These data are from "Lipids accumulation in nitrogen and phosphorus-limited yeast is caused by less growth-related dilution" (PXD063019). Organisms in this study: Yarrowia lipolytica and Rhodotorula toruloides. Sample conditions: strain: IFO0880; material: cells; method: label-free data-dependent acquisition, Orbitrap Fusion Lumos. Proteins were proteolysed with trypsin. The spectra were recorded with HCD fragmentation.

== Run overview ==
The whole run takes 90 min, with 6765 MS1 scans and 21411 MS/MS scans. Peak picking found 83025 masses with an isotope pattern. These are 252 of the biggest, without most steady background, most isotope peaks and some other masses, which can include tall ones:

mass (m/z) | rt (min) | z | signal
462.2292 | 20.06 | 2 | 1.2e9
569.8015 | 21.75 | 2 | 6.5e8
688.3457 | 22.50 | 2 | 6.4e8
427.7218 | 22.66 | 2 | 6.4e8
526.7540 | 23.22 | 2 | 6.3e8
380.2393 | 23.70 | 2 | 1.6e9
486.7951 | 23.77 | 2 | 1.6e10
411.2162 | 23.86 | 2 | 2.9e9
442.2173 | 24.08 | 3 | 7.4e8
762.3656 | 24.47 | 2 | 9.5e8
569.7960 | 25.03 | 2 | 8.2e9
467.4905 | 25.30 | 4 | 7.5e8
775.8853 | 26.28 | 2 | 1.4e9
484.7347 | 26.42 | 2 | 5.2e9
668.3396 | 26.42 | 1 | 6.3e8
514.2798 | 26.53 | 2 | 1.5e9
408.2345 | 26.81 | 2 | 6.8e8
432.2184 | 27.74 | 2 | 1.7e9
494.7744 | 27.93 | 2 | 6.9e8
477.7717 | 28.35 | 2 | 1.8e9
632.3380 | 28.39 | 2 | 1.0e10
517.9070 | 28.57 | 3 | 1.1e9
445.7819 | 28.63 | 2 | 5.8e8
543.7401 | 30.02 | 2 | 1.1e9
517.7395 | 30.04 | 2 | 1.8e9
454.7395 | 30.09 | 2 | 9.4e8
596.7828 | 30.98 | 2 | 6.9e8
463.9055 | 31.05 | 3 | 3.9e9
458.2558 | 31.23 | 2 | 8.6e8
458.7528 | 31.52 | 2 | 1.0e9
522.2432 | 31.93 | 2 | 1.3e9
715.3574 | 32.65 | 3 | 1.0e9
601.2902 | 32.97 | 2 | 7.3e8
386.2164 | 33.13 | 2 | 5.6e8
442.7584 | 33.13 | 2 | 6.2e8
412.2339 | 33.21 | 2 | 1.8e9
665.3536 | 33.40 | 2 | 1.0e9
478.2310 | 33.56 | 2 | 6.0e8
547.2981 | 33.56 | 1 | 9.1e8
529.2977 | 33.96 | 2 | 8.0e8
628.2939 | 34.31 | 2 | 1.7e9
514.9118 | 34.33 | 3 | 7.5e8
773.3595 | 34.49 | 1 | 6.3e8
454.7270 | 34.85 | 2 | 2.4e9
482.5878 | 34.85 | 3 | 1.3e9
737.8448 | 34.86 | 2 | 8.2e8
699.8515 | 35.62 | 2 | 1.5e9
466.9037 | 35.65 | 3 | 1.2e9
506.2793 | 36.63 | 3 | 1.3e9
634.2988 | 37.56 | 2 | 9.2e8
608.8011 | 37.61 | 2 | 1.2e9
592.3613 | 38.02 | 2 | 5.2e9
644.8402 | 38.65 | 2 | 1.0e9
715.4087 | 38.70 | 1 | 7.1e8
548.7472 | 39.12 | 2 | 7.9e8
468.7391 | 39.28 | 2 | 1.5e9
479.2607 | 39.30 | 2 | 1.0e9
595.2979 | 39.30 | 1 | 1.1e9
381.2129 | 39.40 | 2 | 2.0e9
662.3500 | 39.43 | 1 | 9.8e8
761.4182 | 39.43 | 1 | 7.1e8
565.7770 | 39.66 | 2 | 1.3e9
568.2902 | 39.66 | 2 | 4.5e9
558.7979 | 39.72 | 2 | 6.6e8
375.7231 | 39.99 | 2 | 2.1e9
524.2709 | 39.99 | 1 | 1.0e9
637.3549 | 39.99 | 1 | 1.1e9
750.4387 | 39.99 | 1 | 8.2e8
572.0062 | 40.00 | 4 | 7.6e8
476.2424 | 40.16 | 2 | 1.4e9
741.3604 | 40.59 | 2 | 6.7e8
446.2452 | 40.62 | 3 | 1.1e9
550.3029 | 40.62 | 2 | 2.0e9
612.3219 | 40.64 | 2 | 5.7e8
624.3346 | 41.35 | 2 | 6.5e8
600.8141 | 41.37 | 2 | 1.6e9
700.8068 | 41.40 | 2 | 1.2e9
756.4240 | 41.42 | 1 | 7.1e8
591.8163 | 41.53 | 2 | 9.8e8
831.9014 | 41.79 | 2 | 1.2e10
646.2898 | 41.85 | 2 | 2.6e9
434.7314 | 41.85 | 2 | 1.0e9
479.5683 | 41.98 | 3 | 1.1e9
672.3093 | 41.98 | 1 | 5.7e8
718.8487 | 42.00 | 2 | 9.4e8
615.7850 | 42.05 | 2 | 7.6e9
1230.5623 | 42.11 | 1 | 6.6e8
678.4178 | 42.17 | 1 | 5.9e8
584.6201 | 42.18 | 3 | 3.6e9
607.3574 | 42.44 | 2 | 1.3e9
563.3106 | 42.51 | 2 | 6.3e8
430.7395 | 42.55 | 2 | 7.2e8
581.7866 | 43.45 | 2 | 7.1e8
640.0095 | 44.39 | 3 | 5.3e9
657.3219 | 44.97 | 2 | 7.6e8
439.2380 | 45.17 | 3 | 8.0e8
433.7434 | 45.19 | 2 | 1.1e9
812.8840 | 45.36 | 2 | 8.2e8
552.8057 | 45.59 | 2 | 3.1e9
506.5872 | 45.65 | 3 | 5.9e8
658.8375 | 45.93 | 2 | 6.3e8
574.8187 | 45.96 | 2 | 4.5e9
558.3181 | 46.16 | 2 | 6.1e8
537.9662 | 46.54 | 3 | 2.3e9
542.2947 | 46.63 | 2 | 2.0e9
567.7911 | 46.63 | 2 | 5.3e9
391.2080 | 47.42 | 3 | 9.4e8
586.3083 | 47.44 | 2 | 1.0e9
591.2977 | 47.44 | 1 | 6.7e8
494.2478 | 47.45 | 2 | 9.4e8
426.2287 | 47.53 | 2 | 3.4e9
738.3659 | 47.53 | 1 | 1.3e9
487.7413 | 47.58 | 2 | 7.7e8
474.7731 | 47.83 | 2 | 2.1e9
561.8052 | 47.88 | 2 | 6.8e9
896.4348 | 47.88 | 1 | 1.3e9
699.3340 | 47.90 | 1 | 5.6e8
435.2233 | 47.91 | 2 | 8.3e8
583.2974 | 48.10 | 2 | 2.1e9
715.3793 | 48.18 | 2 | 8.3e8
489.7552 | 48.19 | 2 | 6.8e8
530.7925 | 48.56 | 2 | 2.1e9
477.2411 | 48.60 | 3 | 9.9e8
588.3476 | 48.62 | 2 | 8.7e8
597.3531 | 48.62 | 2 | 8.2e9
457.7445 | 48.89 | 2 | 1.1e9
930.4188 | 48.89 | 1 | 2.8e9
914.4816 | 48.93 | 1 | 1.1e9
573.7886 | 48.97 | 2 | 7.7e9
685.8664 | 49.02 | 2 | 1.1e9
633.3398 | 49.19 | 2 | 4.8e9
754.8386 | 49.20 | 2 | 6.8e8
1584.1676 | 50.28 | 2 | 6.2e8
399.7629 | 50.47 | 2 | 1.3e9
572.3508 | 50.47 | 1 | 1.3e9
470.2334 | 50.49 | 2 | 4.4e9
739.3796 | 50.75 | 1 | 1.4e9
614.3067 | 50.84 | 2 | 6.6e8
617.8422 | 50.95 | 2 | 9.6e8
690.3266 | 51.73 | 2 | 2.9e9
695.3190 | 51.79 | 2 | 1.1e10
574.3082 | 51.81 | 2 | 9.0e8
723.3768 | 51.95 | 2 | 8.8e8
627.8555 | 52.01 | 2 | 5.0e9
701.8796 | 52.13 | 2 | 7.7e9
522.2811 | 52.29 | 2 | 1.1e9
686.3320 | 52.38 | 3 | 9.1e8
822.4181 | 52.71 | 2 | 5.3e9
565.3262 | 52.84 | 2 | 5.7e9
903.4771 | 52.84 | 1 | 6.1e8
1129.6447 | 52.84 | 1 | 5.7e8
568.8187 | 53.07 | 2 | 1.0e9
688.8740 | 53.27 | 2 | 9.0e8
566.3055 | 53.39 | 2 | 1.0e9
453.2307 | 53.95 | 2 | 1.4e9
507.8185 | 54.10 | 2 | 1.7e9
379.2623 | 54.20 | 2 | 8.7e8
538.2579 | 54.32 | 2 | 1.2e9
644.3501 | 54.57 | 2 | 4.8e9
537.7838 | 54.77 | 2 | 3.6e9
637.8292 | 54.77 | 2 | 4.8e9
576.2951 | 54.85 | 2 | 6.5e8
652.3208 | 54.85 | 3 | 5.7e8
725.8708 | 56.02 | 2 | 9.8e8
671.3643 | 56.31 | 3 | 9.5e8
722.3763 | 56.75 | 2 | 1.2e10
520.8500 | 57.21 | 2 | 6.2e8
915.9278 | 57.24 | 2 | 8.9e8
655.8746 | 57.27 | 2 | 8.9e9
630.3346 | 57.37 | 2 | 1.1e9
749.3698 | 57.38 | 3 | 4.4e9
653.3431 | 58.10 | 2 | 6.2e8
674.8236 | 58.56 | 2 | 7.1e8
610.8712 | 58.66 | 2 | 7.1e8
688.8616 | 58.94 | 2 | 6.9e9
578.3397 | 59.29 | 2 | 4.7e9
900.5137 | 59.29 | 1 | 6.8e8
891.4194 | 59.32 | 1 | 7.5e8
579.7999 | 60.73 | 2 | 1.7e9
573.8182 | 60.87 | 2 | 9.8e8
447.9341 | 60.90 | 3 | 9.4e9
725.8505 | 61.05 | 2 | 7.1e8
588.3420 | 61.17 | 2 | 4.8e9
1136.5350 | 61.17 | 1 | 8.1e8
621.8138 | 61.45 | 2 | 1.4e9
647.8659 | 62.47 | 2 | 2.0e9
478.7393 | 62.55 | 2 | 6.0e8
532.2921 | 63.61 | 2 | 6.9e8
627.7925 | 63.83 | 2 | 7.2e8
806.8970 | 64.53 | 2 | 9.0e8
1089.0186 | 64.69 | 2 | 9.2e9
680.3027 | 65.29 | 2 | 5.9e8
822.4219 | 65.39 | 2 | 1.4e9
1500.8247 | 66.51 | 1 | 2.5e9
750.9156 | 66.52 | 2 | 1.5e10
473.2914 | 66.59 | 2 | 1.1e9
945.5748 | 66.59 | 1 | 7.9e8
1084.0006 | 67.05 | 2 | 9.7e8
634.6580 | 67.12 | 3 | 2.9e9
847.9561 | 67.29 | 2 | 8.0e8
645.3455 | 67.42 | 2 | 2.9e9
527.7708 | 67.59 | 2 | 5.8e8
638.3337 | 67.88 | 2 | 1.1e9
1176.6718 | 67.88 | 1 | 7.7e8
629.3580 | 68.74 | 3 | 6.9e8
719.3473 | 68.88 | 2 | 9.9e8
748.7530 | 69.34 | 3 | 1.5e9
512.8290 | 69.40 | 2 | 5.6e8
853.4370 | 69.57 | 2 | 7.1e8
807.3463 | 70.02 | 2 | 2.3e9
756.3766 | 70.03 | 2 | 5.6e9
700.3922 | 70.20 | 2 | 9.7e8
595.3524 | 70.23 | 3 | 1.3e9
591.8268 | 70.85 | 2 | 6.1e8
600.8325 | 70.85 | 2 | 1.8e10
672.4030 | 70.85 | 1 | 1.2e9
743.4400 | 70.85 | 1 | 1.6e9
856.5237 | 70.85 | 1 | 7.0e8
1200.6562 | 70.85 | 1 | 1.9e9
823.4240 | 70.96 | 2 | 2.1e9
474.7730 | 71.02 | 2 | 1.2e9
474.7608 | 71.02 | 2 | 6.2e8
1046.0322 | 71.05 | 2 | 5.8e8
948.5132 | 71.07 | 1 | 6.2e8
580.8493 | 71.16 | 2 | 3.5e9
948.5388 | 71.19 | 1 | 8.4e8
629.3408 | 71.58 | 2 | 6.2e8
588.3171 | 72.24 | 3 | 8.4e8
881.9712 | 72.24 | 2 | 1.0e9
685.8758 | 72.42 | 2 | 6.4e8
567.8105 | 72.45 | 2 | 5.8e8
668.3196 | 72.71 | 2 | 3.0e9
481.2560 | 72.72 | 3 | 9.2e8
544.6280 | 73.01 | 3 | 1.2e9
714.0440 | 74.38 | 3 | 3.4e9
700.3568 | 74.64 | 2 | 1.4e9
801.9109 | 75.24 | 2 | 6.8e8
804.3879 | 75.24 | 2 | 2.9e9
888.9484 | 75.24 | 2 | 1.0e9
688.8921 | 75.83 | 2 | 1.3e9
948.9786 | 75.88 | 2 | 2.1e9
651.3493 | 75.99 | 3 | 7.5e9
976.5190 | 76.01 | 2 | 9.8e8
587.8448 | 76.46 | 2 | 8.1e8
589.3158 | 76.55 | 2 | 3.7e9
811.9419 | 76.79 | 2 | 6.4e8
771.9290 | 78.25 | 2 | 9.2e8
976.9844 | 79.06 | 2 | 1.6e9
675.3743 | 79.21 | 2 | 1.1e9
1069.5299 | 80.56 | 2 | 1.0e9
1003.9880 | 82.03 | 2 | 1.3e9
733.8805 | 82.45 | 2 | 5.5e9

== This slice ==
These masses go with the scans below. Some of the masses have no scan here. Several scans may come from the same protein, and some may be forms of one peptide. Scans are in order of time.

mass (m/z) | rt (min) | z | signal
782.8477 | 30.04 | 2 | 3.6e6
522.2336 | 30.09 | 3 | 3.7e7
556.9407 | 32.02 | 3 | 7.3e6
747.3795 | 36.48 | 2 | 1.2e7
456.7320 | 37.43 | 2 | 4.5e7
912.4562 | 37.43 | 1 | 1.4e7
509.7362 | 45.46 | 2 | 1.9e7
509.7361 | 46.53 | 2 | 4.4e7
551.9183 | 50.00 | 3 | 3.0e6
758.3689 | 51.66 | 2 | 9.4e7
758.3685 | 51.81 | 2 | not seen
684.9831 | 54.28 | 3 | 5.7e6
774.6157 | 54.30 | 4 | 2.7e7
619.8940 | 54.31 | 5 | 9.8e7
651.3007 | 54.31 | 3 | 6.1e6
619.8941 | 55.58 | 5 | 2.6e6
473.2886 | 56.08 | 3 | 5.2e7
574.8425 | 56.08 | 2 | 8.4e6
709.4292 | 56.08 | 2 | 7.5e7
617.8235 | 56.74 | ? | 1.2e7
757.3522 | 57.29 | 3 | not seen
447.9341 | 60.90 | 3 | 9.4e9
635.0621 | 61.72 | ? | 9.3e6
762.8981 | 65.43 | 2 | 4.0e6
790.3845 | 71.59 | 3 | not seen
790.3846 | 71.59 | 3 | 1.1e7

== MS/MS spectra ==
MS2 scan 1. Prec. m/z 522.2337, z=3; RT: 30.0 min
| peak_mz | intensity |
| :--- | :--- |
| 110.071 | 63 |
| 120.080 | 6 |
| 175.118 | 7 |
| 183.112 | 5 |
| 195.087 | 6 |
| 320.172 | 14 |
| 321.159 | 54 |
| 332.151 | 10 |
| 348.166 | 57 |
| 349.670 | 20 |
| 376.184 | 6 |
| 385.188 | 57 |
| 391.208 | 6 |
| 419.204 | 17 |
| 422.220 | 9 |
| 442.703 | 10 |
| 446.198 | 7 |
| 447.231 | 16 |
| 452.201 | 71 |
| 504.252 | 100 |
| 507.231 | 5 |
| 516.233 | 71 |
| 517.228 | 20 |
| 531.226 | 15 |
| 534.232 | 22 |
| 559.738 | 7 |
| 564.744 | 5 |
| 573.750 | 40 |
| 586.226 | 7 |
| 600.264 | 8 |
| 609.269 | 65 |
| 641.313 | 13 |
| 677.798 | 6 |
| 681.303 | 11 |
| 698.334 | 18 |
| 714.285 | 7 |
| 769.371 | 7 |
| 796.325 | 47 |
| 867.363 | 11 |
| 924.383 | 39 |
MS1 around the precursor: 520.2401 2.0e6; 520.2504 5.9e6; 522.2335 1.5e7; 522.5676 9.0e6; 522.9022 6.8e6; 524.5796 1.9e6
Assignments:
175.118: y1
447.231: y4
504.252: y5
641.313: y6
321.159: y6^2
698.334: y7
349.670: y7^2
769.371: y8
385.188: y8^2
442.703: y9^2
516.233: y10^2
573.750: y11^2
609.269: y12^2
677.798: y13^2
452.201: y13^3
348.166: b3
419.204: b4
534.232: b5
681.303: b6
796.325: b7
867.363: b8
924.383: b9
531.226: b10^2
559.738: b11^2
376.184: y8-H2O^2
507.231: y10-H2O^2
564.744: y11-H2O^2
600.264: y12-H2O^2
332.151: b6-H2O^2
183.112: a2
320.172: a3
391.208: a4
195.087: int(GH)
110.071: immonium H
120.080: immonium F
Proposed sequence: [Gln->pyro-Glu]-QVHADFDAGHGSANR 0.99

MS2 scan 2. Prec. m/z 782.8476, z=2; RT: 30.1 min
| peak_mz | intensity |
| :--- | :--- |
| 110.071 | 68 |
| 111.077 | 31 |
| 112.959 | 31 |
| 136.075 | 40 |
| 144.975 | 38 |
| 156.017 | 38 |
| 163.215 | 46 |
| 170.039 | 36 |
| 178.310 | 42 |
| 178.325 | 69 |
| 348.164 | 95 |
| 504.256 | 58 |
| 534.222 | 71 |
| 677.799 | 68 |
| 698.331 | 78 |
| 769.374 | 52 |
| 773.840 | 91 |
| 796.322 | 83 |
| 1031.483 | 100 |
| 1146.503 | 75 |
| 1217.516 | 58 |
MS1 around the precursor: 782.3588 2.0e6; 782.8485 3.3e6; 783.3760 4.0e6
Same neutral mass as scan 1, at another charge and at about the same time. The peaks in common include scan 1's b3, b5, b7, y5, y7, y8 and y13^2.
Assignments:
504.256: y5
698.331: y7
769.374: y8
1031.483: y10
1146.503: y11
1217.516: y12
677.799: y13^2
348.164: b3
534.222: b5
796.322: b7
773.840: prec-H2O^2
110.071: immonium H
Proposed sequence: [Gln->pyro-Glu]-QVHADFDAGHGSANR 0.99

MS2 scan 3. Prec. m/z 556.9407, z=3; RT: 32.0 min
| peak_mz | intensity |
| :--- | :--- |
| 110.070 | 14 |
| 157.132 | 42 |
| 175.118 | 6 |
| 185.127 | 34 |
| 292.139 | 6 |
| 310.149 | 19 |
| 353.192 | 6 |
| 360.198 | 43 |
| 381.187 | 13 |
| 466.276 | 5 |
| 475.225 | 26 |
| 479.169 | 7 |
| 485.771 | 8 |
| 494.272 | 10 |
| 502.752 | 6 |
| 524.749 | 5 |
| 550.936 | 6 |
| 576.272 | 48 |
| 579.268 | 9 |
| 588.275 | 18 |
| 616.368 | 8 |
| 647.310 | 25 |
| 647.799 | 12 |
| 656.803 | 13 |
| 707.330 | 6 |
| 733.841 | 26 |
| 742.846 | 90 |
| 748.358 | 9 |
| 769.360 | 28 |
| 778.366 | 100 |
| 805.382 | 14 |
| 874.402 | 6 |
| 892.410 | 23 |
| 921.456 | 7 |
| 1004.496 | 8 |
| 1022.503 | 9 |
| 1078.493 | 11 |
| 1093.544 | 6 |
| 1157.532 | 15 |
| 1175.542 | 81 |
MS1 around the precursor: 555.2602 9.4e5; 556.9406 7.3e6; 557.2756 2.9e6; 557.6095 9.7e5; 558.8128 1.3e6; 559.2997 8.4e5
Assignments:
175.118: y1
360.198: y3
475.225: y4
576.272: y5
647.310: y6
748.358: y7
805.382: y8
892.410: y9
1078.493: y10
1175.542: y11
588.275: y11^2
656.803: y12^2
707.330: y13^2
742.846: y14^2
778.366: y15^2
185.127: b2
494.272: b5
921.456: b9
1022.503: b10
1093.544: b11
874.402: y9-H2O
1157.532: y11-H2O
579.268: y11-H2O^2
647.799: y12-H2O^2
733.841: y14-H2O^2
769.360: y15-H2O^2
1004.496: b10-H2O
502.752: b10-H2O^2
157.132: a2
466.276: a5
550.936: prec-H2O^3
292.139: int(ATH-H2O)
310.149: int(ATH)
381.187: int(AATH)
110.070: immonium H
Proposed sequence: LAATHPWSGTATDGQR 0.99

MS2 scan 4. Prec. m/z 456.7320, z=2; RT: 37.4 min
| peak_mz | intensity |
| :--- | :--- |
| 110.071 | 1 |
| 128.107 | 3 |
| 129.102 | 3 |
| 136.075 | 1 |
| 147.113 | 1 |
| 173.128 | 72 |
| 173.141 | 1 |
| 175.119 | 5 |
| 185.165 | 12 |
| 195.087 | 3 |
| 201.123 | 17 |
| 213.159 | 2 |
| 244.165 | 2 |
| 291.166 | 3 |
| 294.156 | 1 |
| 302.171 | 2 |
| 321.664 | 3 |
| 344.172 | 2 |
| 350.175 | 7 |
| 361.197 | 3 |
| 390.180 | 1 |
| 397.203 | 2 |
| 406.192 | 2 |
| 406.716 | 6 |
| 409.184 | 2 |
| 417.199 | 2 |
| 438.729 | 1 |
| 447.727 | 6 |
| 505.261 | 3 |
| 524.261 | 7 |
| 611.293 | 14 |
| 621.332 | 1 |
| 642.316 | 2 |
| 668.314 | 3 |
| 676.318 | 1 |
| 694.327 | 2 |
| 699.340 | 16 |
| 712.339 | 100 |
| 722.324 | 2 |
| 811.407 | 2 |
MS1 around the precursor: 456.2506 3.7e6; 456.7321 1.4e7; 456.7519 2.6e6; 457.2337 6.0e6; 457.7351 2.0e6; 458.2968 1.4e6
Assignments:
175.119: y1
361.197: y2
524.261: y3
611.293: y4
712.339: y5
811.407: y6
201.123: b2
302.171: b3
344.172: y2-NH3
694.327: y5-H2O
397.203: y6-H2O^2
173.128: a2
447.727: prec-H2O^2
136.075: immonium Y
Proposed sequence: TVTSYWR 0.99

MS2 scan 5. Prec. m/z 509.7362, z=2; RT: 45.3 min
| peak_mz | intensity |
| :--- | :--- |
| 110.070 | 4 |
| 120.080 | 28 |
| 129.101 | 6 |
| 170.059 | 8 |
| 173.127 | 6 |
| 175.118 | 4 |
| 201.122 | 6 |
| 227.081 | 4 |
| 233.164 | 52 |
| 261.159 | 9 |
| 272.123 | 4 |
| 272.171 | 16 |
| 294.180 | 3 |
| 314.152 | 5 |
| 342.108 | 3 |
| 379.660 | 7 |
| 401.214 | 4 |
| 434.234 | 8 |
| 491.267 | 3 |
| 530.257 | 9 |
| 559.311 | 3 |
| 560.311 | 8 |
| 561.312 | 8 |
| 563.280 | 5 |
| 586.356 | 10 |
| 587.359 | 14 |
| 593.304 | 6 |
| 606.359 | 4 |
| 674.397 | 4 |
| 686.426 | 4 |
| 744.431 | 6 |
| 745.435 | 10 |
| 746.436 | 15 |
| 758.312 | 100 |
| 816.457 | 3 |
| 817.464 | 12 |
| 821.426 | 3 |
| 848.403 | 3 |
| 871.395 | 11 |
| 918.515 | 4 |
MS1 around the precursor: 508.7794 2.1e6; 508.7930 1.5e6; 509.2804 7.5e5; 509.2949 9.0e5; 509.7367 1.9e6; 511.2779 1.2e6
Assignments:
175.118: y1
272.171: y2
401.214: y3
530.257: y4
758.312: y5
379.660: y5^2
871.395: y6
261.159: b2
233.164: a2
120.080: immonium F
Proposed sequence: FIC[Nethylmaleimide]EEPR 0.99

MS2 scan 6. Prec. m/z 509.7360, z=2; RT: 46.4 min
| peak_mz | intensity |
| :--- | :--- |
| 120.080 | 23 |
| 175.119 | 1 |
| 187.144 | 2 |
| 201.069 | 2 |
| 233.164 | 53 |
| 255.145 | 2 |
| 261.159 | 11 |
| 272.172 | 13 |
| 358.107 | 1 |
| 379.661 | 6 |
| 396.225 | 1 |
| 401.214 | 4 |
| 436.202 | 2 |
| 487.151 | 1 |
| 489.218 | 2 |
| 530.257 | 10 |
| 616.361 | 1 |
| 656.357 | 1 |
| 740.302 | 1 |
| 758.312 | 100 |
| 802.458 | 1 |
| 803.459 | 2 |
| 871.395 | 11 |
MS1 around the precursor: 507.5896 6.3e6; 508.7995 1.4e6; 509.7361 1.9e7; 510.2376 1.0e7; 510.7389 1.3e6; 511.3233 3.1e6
Same precursor as scan 5. The peaks in common include that scan's b2, y1, y2, y3, y4, y5, y5^2 and y6.
Assignments:
175.119: y1
272.172: y2
401.214: y3
530.257: y4
758.312: y5
379.661: y5^2
871.395: y6
436.202: y6^2
261.159: b2
489.218: b3
255.145: y2-NH3
740.302: y5-H2O
233.164: a2
358.107: int(C[Nethylmaleimide]E)
487.151: int(C[Nethylmaleimide]EE)
120.080: immonium F
Proposed sequence: FIC[Nethylmaleimide]EEPR 0.99

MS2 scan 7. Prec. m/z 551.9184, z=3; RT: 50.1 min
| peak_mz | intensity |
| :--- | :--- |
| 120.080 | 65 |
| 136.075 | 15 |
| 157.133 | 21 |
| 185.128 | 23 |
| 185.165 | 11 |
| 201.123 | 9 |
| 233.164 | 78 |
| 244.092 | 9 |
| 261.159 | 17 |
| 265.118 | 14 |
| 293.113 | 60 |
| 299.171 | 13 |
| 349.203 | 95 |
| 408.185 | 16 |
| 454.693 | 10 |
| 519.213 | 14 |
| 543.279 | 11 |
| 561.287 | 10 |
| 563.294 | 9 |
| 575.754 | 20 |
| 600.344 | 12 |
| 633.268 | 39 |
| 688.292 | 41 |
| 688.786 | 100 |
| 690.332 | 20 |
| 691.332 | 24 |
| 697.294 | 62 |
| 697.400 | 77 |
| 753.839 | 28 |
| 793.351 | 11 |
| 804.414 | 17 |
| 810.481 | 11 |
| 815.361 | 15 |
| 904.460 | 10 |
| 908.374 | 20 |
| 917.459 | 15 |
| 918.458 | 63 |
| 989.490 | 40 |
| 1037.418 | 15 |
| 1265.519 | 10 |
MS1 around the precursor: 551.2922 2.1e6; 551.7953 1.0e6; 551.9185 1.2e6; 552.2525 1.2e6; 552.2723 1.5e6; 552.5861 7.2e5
Assignments:
563.294: y4
793.351: y6
908.374: y7
454.693: y7^2
1037.418: y8
519.213: y8^2
575.754: y9^2
1265.519: y10
633.268: y10^2
697.294: y11^2
753.839: y12^2
261.159: b2
688.292: y11-H2O^2
688.786: y11-NH3^2
233.164: a2
244.092: int(QD)
120.080: immonium F
Proposed sequence: FLQDLEDDDEMRK 0.99
Looks chimeric with: IANLEADLDK, 2+, precursor 551.29. Ions: b2 185.128, b3 299.171, y5 561.287, y6 690.332, y8 917.459

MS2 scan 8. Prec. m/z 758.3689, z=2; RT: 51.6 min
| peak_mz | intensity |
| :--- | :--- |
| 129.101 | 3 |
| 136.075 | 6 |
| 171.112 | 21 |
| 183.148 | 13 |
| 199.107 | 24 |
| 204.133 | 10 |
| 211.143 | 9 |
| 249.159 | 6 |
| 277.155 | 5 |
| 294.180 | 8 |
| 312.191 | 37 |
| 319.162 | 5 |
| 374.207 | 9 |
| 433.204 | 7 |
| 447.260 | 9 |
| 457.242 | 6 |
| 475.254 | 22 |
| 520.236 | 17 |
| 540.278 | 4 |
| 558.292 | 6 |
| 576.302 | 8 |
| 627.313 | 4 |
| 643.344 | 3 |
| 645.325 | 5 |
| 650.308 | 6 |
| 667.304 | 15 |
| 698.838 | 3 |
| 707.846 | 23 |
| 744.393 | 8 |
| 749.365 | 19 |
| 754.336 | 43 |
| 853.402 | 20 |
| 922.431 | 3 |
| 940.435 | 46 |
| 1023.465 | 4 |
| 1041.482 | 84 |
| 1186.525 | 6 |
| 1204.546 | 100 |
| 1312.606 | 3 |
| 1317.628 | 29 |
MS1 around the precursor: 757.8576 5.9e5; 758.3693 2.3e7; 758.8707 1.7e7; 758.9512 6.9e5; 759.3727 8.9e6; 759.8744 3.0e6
Assignments:
204.133: y2
319.162: y3
433.204: y4
520.236: y5
667.304: y6
754.336: y7
853.402: y8
940.435: y9
1041.482: y10
1204.546: y11
1317.628: y12
707.846: y13^2
199.107: b2
312.191: b3
475.254: b4
576.302: b5
1312.606: b12
129.101: y1-H2O
922.431: y9-H2O
1023.465: y10-H2O
1186.525: y11-H2O
650.308: y12-H2O^2
698.838: y13-H2O^2
294.180: b3-H2O
457.242: b4-H2O
558.292: b5-H2O
645.325: b6-H2O
744.393: b7-H2O
171.112: a2
447.260: a4
749.365: prec-H2O^2
183.148: int(PI-CO)
211.143: int(PI)
249.159: int(IY-CO)
277.155: int(IY)
374.207: int(PIY)
136.075: immonium Y
Proposed sequence: TPIYTSVSFSNDGK 0.99

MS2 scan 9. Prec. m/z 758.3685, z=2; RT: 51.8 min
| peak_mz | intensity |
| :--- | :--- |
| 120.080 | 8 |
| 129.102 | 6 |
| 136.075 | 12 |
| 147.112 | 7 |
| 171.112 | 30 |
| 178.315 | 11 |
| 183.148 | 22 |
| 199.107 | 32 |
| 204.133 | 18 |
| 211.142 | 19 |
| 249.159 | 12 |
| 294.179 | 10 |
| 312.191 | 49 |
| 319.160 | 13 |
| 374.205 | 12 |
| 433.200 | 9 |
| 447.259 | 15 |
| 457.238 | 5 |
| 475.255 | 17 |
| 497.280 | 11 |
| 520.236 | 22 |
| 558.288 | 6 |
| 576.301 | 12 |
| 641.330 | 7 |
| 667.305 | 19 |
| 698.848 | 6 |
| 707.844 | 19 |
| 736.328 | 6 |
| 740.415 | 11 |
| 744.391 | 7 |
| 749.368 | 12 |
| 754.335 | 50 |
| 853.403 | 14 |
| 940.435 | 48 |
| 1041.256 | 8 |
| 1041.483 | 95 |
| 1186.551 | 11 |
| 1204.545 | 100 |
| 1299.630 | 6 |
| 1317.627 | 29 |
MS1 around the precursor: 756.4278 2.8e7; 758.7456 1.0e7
The same precursor as scan 8 and at about the same time. The peaks in common include scan 8's y6, y7, y8, y9, y10, y11, y12 and y13^2.
Assignments:
147.112: y1
204.133: y2
319.160: y3
433.200: y4
520.236: y5
667.305: y6
754.335: y7
853.403: y8
940.435: y9
1041.483: y10
1204.545: y11
1317.627: y12
707.844: y13^2
199.107: b2
312.191: b3
475.255: b4
576.301: b5
129.102: y1-H2O
736.328: y7-H2O
294.179: b3-H2O
558.288: b5-H2O
744.391: b7-H2O
171.112: a2
447.259: a4
749.368: prec-H2O^2
183.148: int(PI-CO)
211.142: int(PI)
374.205: int(PIY)
120.080: immonium F
136.075: immonium Y
Proposed sequence: TPIYTSVSFSNDGK 0.99

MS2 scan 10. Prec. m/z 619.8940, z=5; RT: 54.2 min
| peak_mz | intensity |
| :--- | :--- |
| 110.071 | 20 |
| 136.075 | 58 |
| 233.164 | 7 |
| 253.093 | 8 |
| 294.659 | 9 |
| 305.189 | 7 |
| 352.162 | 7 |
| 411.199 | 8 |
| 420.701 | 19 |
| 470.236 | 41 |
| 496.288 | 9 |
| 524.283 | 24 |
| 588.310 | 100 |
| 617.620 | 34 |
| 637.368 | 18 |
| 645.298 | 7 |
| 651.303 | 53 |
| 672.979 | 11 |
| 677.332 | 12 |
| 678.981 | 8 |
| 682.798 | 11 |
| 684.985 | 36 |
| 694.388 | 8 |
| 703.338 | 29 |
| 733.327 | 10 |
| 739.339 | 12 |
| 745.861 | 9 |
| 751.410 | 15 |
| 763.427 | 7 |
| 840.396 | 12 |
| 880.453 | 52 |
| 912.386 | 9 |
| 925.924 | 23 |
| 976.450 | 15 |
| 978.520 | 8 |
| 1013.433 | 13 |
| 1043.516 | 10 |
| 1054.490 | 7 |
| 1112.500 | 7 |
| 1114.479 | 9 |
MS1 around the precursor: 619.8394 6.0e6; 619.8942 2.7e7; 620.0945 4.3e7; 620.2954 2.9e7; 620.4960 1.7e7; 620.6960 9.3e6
Assignments:
588.310: y5
294.659: y5^2
703.338: y6
840.396: y7
420.701: y7^2
470.236: y8^2
1054.490: y9
677.332: y11^2
745.861: y12^2
925.924: y16^2
617.620: y16^3
976.450: y17^2
651.303: y17^3
684.985: y18^3
739.339: y19^3
411.199: b4
524.283: b5
637.368: b6
694.388: b7
751.410: b8
880.453: b9
1043.516: b10
496.288: a5
253.093: int(HD)
352.162: int(DVH)
110.071: immonium H
136.075: immonium Y
Proposed sequence: ATTHLIGGEYTTGDSTHWIDVHDPSTQR 0.99

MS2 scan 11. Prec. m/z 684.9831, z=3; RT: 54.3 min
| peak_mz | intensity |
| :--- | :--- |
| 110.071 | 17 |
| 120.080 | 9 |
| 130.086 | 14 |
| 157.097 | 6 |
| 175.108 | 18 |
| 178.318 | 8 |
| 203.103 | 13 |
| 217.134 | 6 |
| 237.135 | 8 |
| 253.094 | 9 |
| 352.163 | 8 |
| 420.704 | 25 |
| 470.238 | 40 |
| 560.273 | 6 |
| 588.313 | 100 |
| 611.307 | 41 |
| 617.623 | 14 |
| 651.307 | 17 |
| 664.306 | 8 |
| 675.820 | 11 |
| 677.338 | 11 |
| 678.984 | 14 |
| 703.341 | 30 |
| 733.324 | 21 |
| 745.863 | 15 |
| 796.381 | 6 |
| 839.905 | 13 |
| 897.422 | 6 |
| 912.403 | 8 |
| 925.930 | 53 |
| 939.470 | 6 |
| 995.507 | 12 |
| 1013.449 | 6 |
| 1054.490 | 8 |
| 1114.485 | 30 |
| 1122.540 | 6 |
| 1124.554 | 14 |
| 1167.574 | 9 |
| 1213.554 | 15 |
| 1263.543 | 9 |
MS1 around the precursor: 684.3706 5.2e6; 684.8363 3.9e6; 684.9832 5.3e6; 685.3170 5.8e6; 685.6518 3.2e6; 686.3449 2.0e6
Relative to scan 10, the neutral mass is about 1042.51 Da lighter. Shared peaks include that scan's y7^2, y8^2, y9, y11^2, y12^2, y16^2, y16^3 and y17^3.
Assignments:
588.313: y5
703.341: y6
420.704: y7^2
939.470: y8
470.238: y8^2
1054.490: y9
1167.574: y10
677.338: y11^2
745.863: y12^2
796.381: y13^2
839.905: y14^2
897.422: y15^2
925.930: y16^2
617.623: y16^3
651.307: y17^3
203.103: b2
1114.485: b10
1213.554: b11
733.324: b13^2
175.108: a2
678.984: prec-H2O^3
237.135: int(VH)
253.094: int(HD)
352.163: int(DVH)
110.071: immonium H
Proposed sequence: TTGDSTHWIDVHDPSTQR 0.99

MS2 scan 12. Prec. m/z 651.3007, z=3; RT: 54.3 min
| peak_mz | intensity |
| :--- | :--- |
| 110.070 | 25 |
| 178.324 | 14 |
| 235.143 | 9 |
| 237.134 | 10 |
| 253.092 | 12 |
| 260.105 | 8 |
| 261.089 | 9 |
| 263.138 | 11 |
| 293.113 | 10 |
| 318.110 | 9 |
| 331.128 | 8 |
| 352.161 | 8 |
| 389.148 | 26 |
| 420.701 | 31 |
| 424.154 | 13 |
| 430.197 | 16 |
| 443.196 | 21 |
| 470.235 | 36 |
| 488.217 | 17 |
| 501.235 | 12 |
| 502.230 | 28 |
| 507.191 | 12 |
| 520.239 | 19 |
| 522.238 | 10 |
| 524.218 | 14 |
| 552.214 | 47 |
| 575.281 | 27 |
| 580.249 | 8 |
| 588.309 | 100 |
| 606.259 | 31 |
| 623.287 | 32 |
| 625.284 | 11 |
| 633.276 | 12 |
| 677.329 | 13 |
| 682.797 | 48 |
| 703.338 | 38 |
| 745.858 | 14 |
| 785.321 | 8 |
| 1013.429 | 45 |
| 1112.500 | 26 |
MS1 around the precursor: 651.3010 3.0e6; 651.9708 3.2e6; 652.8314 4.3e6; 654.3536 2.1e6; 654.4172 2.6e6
Compared with scan 11, the neutral mass is about 101.05 Da lighter. The peaks in common include that scan's y5, y6, y7^2, y8^2, y11^2 and y12^2. Moved by the same mass, divided by the ion's charge: scan 11's b10 to 1013.429 (b9 here), b11 to 1112.500 (b10 here), b13^2 to 682.797 (b12^2 here).
Assignments:
588.309: y5
703.338: y6
420.701: y7^2
470.235: y8^2
677.329: y11^2
745.858: y12^2
785.321: b7
1013.429: b9
1112.500: b10
625.284: b11^2
682.797: b12^2
575.281: y10-H2O^2
237.134: int(VH)
253.092: int(HD)
352.161: int(DVH)
110.070: immonium H
Proposed sequence: TGDSTHWIDVHDPSTQR 0.90

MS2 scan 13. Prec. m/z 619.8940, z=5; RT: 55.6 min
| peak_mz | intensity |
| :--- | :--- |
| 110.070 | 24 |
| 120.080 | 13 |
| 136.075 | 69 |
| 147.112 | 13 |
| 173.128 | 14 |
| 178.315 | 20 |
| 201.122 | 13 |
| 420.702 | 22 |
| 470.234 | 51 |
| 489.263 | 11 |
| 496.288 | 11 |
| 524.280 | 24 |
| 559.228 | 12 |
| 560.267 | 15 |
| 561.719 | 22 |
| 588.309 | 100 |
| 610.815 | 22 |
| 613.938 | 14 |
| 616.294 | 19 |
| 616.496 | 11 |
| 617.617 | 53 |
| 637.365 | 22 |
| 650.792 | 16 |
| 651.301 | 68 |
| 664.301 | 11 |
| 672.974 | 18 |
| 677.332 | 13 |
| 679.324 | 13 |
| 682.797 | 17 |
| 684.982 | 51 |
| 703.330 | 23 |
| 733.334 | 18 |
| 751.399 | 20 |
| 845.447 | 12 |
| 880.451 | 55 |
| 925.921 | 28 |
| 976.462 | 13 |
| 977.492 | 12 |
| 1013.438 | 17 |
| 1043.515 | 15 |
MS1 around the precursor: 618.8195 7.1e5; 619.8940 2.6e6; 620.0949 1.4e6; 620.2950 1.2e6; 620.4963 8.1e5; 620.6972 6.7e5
The same precursor as scan 10. The peaks in common include scan 10's y6, y7^2, y8^2, y11^2, y16^2, y16^3, y17^3 and y18^3.
Assignments:
588.309: y5
703.330: y6
420.702: y7^2
470.234: y8^2
677.332: y11^2
560.267: y14^3
925.921: y16^2
617.617: y16^3
651.301: y17^3
684.982: y18^3
524.280: b5
637.365: b6
880.451: b9
1043.515: b10
496.288: a5
616.294: prec-H2O^5
110.070: immonium H
136.075: immonium Y
616.496: prec-H2O^5+i
Proposed sequence: ATTHLIGGEYTTGDSTHWIDVHDPSTQR 0.90

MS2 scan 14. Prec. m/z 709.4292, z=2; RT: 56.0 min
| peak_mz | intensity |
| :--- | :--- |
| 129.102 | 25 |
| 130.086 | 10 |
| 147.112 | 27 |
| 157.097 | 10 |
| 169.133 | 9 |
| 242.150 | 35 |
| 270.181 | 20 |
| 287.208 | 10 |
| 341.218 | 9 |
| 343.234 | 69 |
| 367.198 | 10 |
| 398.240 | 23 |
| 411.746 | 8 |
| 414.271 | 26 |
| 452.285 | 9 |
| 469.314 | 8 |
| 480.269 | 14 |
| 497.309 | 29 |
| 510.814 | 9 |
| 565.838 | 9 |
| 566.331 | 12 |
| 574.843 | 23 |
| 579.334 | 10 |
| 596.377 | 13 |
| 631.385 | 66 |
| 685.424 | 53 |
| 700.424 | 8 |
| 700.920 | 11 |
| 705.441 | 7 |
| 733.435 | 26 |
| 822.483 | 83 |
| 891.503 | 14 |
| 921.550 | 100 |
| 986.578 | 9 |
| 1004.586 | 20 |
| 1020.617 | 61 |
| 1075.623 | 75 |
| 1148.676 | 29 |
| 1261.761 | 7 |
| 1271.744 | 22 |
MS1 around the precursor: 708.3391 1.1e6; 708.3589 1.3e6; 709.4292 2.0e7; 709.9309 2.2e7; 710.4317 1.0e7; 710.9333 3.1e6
Assignments:
147.112: y1
343.234: y3
414.271: y4
685.424: y7
822.483: y8
411.746: y8^2
921.550: y9
1020.617: y10
510.814: y10^2
1148.676: y11
574.843: y11^2
1261.761: y12
631.385: y12^2
157.097: b2
270.181: b3
398.240: b4
497.309: b5
596.377: b6
733.435: b7
891.503: b9
1004.586: b10
1075.623: b11
1271.744: b13
130.086: y1-NH3
565.838: y11-H2O^2
566.331: y11-NH3^2
986.578: b10-H2O
129.102: a2
469.314: a5
705.441: a7
700.424: prec-H2O^2
700.920: prec-NH3^2
242.150: int(LQ)
341.218: int(VLQ)
Proposed sequence: GVLQVVHGTIAPVK 0.99

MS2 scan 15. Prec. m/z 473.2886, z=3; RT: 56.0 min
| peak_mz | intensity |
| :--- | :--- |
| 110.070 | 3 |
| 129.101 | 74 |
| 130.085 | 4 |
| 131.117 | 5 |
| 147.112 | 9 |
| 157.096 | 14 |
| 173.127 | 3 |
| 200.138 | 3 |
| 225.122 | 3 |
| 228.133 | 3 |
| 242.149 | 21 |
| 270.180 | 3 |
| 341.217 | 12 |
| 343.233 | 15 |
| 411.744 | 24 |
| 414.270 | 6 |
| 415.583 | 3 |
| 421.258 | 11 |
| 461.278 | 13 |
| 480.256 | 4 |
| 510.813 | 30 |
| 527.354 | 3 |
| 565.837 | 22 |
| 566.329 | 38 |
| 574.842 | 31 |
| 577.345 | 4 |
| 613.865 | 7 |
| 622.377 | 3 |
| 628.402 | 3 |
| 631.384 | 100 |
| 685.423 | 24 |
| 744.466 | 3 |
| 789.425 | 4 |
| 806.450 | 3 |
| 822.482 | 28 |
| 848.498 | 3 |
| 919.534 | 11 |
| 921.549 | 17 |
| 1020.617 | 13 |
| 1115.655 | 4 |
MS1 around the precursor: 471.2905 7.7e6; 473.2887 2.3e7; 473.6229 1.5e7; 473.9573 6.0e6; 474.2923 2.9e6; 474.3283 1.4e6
The same neutral mass as scan 14, at another charge and at about the same time. Shared peaks include that scan's y7, y8, y8^2, y9, y10, y10^2, y11^2 and y12^2.
Assignments:
147.112: y1
343.233: y3
414.270: y4
527.354: y5
628.402: y6
685.423: y7
822.482: y8
411.744: y8^2
921.549: y9
461.278: y9^2
1020.617: y10
510.813: y10^2
574.842: y11^2
631.384: y12^2
421.258: y12^3
157.096: b2
270.180: b3
130.085: y1-NH3
565.837: y11-H2O^2
566.329: y11-NH3^2
622.377: y12-H2O^2
129.101: a2
200.138: int(QV-CO)
228.133: int(QV)
242.149: int(LQ)
341.217: int(VLQ)
110.070: immonium H
Proposed sequence: GVLQVVHGTIAPVK 0.99

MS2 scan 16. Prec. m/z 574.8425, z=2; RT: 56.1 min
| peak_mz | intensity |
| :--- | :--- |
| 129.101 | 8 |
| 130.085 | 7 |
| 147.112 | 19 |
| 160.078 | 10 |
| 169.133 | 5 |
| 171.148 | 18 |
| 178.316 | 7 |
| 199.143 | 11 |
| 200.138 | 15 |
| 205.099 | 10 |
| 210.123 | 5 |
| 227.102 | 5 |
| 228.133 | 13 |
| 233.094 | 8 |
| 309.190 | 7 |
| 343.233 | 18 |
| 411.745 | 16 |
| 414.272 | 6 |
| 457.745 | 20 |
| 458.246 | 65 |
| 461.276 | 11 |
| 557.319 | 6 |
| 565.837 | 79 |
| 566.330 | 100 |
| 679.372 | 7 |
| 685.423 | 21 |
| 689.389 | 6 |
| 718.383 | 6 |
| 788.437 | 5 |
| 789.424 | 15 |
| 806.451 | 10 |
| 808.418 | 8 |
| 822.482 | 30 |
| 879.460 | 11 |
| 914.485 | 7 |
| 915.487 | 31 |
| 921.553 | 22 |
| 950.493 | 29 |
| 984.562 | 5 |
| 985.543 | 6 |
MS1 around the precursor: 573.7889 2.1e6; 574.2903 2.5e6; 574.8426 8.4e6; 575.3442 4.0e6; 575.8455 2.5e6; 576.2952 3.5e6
Relative to scan 14, the neutral mass is about 269.17 Da lighter. The two peak together, so the shorter may have broken off the longer in the ion source. Shared peaks include that scan's y1, y3, y4, y7, y8, y8^2 and y9. Shifted by that mass: scan 14's b5 to 228.133 (b2 here), b11 to 806.451 (b8 here).
Assignments:
147.112: y1
343.233: y3
414.272: y4
685.423: y7
822.482: y8
411.745: y8^2
921.553: y9
461.276: y9^2
228.133: b2
806.451: b8
129.101: y1-H2O
130.085: y1-NH3
210.123: b2-H2O
309.190: b3-H2O
718.383: b7-NH3
788.437: b8-H2O
789.424: b8-NH3
984.562: b10-H2O
985.543: b10-NH3
200.138: a2
565.837: prec-H2O^2
566.330: prec-NH3^2
171.148: int(VV-CO)
199.143: int(VV)
Proposed sequence: QVVHGTIAPVK 0.99

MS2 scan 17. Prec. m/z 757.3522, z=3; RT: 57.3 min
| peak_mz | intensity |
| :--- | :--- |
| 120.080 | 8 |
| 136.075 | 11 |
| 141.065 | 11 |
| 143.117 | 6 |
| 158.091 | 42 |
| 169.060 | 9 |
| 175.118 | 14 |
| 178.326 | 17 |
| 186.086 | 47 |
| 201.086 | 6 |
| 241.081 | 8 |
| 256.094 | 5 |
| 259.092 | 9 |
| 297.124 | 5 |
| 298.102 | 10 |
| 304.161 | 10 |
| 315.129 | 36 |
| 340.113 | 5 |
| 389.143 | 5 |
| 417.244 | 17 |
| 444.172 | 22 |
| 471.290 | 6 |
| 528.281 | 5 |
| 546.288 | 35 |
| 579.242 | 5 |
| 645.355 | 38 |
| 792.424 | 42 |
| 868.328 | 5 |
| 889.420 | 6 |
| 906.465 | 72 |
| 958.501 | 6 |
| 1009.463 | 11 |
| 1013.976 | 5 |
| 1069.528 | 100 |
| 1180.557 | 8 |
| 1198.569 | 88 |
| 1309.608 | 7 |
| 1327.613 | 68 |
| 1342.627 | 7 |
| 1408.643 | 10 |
Assignments: nothing assigned
Proposed sequence: none found

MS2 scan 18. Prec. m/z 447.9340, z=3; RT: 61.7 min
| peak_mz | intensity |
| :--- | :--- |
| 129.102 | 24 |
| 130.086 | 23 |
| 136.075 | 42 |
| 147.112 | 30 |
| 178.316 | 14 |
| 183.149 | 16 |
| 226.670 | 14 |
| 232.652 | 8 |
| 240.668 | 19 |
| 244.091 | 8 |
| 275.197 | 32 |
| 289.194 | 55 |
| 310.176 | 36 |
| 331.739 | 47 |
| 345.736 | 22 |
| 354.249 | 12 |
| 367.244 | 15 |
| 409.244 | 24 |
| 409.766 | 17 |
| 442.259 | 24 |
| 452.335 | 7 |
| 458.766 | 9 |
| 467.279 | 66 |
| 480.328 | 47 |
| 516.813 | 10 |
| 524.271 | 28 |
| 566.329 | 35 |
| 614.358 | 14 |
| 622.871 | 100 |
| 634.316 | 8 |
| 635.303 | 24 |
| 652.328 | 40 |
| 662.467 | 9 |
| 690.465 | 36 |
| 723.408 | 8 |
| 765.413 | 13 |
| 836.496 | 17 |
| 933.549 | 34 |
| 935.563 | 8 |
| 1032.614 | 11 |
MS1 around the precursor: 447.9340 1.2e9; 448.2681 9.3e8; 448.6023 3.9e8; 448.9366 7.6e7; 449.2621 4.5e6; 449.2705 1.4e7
Assignments: nothing assigned
Proposed sequence: unidentified

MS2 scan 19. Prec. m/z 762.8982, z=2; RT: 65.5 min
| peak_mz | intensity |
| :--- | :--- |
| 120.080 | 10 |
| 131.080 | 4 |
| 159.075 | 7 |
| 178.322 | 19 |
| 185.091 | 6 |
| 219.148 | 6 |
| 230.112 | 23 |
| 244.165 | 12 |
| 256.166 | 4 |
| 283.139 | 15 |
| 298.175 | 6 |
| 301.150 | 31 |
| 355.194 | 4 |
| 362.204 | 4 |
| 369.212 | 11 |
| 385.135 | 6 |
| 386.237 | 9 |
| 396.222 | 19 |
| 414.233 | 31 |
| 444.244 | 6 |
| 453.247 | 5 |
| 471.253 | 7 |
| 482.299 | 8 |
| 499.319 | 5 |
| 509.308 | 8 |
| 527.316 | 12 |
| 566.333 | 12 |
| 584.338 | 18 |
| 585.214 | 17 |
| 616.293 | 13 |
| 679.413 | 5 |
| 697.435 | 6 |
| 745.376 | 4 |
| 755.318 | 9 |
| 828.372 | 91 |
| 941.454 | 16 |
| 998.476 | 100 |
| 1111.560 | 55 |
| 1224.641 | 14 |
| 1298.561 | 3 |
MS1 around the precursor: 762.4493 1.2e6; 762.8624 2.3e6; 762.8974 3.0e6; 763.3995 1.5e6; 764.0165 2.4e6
Assignments:
244.165: y2
444.244: y4
616.293: y6
828.372: y8
941.454: y9
998.476: y10
1111.560: y11
1224.641: y12
159.075: b2
230.112: b3
301.150: b4
414.233: b5
527.316: b6
584.338: b7
355.194: y3-H2O
283.139: b4-H2O
396.222: b5-H2O
509.308: b6-H2O
566.333: b7-H2O
679.413: b8-H2O
131.080: a2
386.237: a5
499.319: a6
256.166: int(AAL)
385.135: int(PDGD)
585.214: int(PDGDAE)
Proposed sequence: SAAALLGLPDGDAEPK 0.99

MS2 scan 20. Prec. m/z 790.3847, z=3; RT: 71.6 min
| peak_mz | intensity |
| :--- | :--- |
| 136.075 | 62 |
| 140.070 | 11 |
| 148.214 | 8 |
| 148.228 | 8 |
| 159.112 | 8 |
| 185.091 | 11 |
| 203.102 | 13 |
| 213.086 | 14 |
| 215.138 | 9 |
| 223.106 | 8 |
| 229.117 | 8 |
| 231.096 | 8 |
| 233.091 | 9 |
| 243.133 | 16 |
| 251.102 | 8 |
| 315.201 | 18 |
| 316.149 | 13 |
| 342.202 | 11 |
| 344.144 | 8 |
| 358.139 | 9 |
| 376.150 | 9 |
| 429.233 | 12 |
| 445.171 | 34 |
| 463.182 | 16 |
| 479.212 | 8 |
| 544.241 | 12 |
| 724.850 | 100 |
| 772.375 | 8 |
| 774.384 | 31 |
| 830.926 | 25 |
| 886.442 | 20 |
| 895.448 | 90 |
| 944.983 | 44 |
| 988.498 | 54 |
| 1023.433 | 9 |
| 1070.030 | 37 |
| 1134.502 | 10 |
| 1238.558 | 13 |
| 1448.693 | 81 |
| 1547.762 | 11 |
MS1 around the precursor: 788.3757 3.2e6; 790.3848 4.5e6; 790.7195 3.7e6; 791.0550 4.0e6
Assignments:
315.201: y3
1238.558: y11
1448.693: y13
724.850: y13^2
1547.762: y14
774.384: y14^2
830.926: y15^2
895.448: y16^2
944.983: y17^2
988.498: y18^2
1070.030: y19^2
231.096: b2
223.106: y4-NH3^2
886.442: y16-H2O^2
213.086: b2-H2O
376.150: b3-H2O
463.182: b4-H2O
203.102: a2
215.138: int(EI-CO)
229.117: int(VE)
233.091: int(YS-H2O)
243.133: int(EI)
251.102: int(YS)
316.149: int(SVE)
342.202: int(VEI)
344.144: int(DDL)
429.233: int(SVEI)
479.212: int(YSVE)
136.075: immonium Y
Proposed sequence: ETYSVEIVPICKDDLVCM[Oxidation]PAK 0.90

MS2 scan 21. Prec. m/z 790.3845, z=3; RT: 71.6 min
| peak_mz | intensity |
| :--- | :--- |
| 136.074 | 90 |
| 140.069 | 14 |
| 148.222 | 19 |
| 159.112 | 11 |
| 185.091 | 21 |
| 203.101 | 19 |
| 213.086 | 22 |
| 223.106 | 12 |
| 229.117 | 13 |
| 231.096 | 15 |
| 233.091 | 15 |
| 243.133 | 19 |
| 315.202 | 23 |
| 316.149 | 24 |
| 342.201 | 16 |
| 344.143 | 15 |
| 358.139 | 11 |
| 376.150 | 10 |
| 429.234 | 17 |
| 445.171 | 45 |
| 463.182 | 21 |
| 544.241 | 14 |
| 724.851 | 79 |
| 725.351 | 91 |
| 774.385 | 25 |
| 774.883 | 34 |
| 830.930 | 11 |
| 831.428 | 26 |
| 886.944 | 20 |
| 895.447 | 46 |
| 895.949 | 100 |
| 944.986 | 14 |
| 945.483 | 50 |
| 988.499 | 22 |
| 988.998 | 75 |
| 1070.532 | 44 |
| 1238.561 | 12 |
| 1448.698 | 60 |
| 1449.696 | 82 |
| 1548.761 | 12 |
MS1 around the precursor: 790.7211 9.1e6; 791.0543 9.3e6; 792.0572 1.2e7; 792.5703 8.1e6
The same precursor as scan 20 and at about the same time. Shared peaks include that scan's y11, y13, y13^2, y14^2, y15^2, y16^2, y17^2 and y18^2.
Assignments:
315.202: y3
1238.561: y11
1448.698: y13
724.851: y13^2
774.385: y14^2
830.930: y15^2
895.447: y16^2
944.986: y17^2
988.499: y18^2
231.096: b2
223.106: y4-NH3^2
886.944: y16-NH3^2
213.086: b2-H2O
376.150: b3-H2O
463.182: b4-H2O
203.101: a2
316.149: int(SVE)
342.201: int(VEI)
344.143: int(DDL)
429.234: int(SVEI)
136.074: immonium Y
725.351: y13^2+i
774.883: y14^2+i
1449.696: y13+i
Proposed sequence: ETYSVEIVPICKDDLVCM[Oxidation]PAK 0.90

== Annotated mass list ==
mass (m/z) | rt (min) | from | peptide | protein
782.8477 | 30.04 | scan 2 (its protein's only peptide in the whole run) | [Gln->pyro-Glu]-QVHADFDAGHGSANR | Alpha/Beta hydrolase fold (A0A0K3CQQ8) (rests on one peptide)
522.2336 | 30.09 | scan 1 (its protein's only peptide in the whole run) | [Gln->pyro-Glu]-QVHADFDAGHGSANR | Alpha/Beta hydrolase fold (A0A0K3CQQ8) (rests on one peptide)
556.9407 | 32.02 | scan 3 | LAATHPWSGTATDGQR | methylmalonate-semialdehyde dehydrogenase (CoA acylating) (A0A061AL30)
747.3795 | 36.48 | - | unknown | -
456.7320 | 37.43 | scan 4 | TVTSYWR | methylmalonate-semialdehyde dehydrogenase (CoA acylating) (A0A061AL30)
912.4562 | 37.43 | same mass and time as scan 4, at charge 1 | TVTSYWR | methylmalonate-semialdehyde dehydrogenase (CoA acylating) (A0A061AL30)
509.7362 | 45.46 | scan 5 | FIC[Nethylmaleimide]EEPR | methylmalonate-semialdehyde dehydrogenase (CoA acylating) (A0A061AL30)
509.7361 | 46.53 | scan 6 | FIC[Nethylmaleimide]EEPR | methylmalonate-semialdehyde dehydrogenase (CoA acylating) (A0A061AL30)
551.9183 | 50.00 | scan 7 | FLQDLEDDDEMRK | 60S ribosomal export protein NMD3 (A0A0K3C5W7)
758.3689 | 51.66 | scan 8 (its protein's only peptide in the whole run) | TPIYTSVSFSNDGK | RHTO0S20e01376g1_1 (A0A061BFQ0) (rests on one peptide)
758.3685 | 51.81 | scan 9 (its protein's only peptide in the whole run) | TPIYTSVSFSNDGK | RHTO0S20e01376g1_1 (A0A061BFQ0) (rests on one peptide)
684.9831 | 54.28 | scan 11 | TTGDSTHWIDVHDPSTQR | methylmalonate-semialdehyde dehydrogenase (CoA acylating) (A0A061AL30)
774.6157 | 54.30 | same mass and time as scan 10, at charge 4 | ATTHLIGGEYTTGDSTHWIDVHDPSTQR | methylmalonate-semialdehyde dehydrogenase (CoA acylating) (A0A061AL30)
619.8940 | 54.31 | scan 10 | ATTHLIGGEYTTGDSTHWIDVHDPSTQR | methylmalonate-semialdehyde dehydrogenase (CoA acylating) (A0A061AL30)
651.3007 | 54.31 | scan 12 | TGDSTHWIDVHDPSTQR | methylmalonate-semialdehyde dehydrogenase (CoA acylating) (A0A061AL30)
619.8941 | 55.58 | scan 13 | ATTHLIGGEYTTGDSTHWIDVHDPSTQR | methylmalonate-semialdehyde dehydrogenase (CoA acylating) (A0A061AL30)
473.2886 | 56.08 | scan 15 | GVLQVVHGTIAPVK | methylmalonate-semialdehyde dehydrogenase (CoA acylating) (A0A061AL30)
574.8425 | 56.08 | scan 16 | QVVHGTIAPVK | methylmalonate-semialdehyde dehydrogenase (CoA acylating) (A0A061AL30)
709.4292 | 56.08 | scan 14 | GVLQVVHGTIAPVK | methylmalonate-semialdehyde dehydrogenase (CoA acylating) (A0A061AL30)
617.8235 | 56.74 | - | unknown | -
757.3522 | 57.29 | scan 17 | unknown | -
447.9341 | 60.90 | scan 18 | unknown | -
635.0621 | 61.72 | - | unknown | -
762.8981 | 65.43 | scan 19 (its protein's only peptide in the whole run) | SAAALLGLPDGDAEPK | Proteophosphoglycan ppg4 (A0A0K3CEN6) (rests on one peptide)
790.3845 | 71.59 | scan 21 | ETYSVEIVPICKDDLVCM[Oxidation]PAK | 60S ribosomal export protein NMD3 (A0A0K3C5W7)
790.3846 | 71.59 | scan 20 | ETYSVEIVPICKDDLVCM[Oxidation]PAK | 60S ribosomal export protein NMD3 (A0A0K3C5W7)

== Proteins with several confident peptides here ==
- Scans 3, 4, 5, 6, 10, 11, 12, 13, 14, 15 and 16: 8 peptides of methylmalonate-semialdehyde dehydrogenase (CoA acylating) (RHTO0S_03e07954g, A0A061AL30). These scans cover residues 36-79, 245-265 and 522-528 of its 545 residues.
- Scans 7, 20 and 21: 2 peptides of 60S ribosomal export protein NMD3 (FGENESH: predicted gene_2.119, A0A0K3C5W7). These scans cover residues 241-261 and 467-479 of its 535 residues.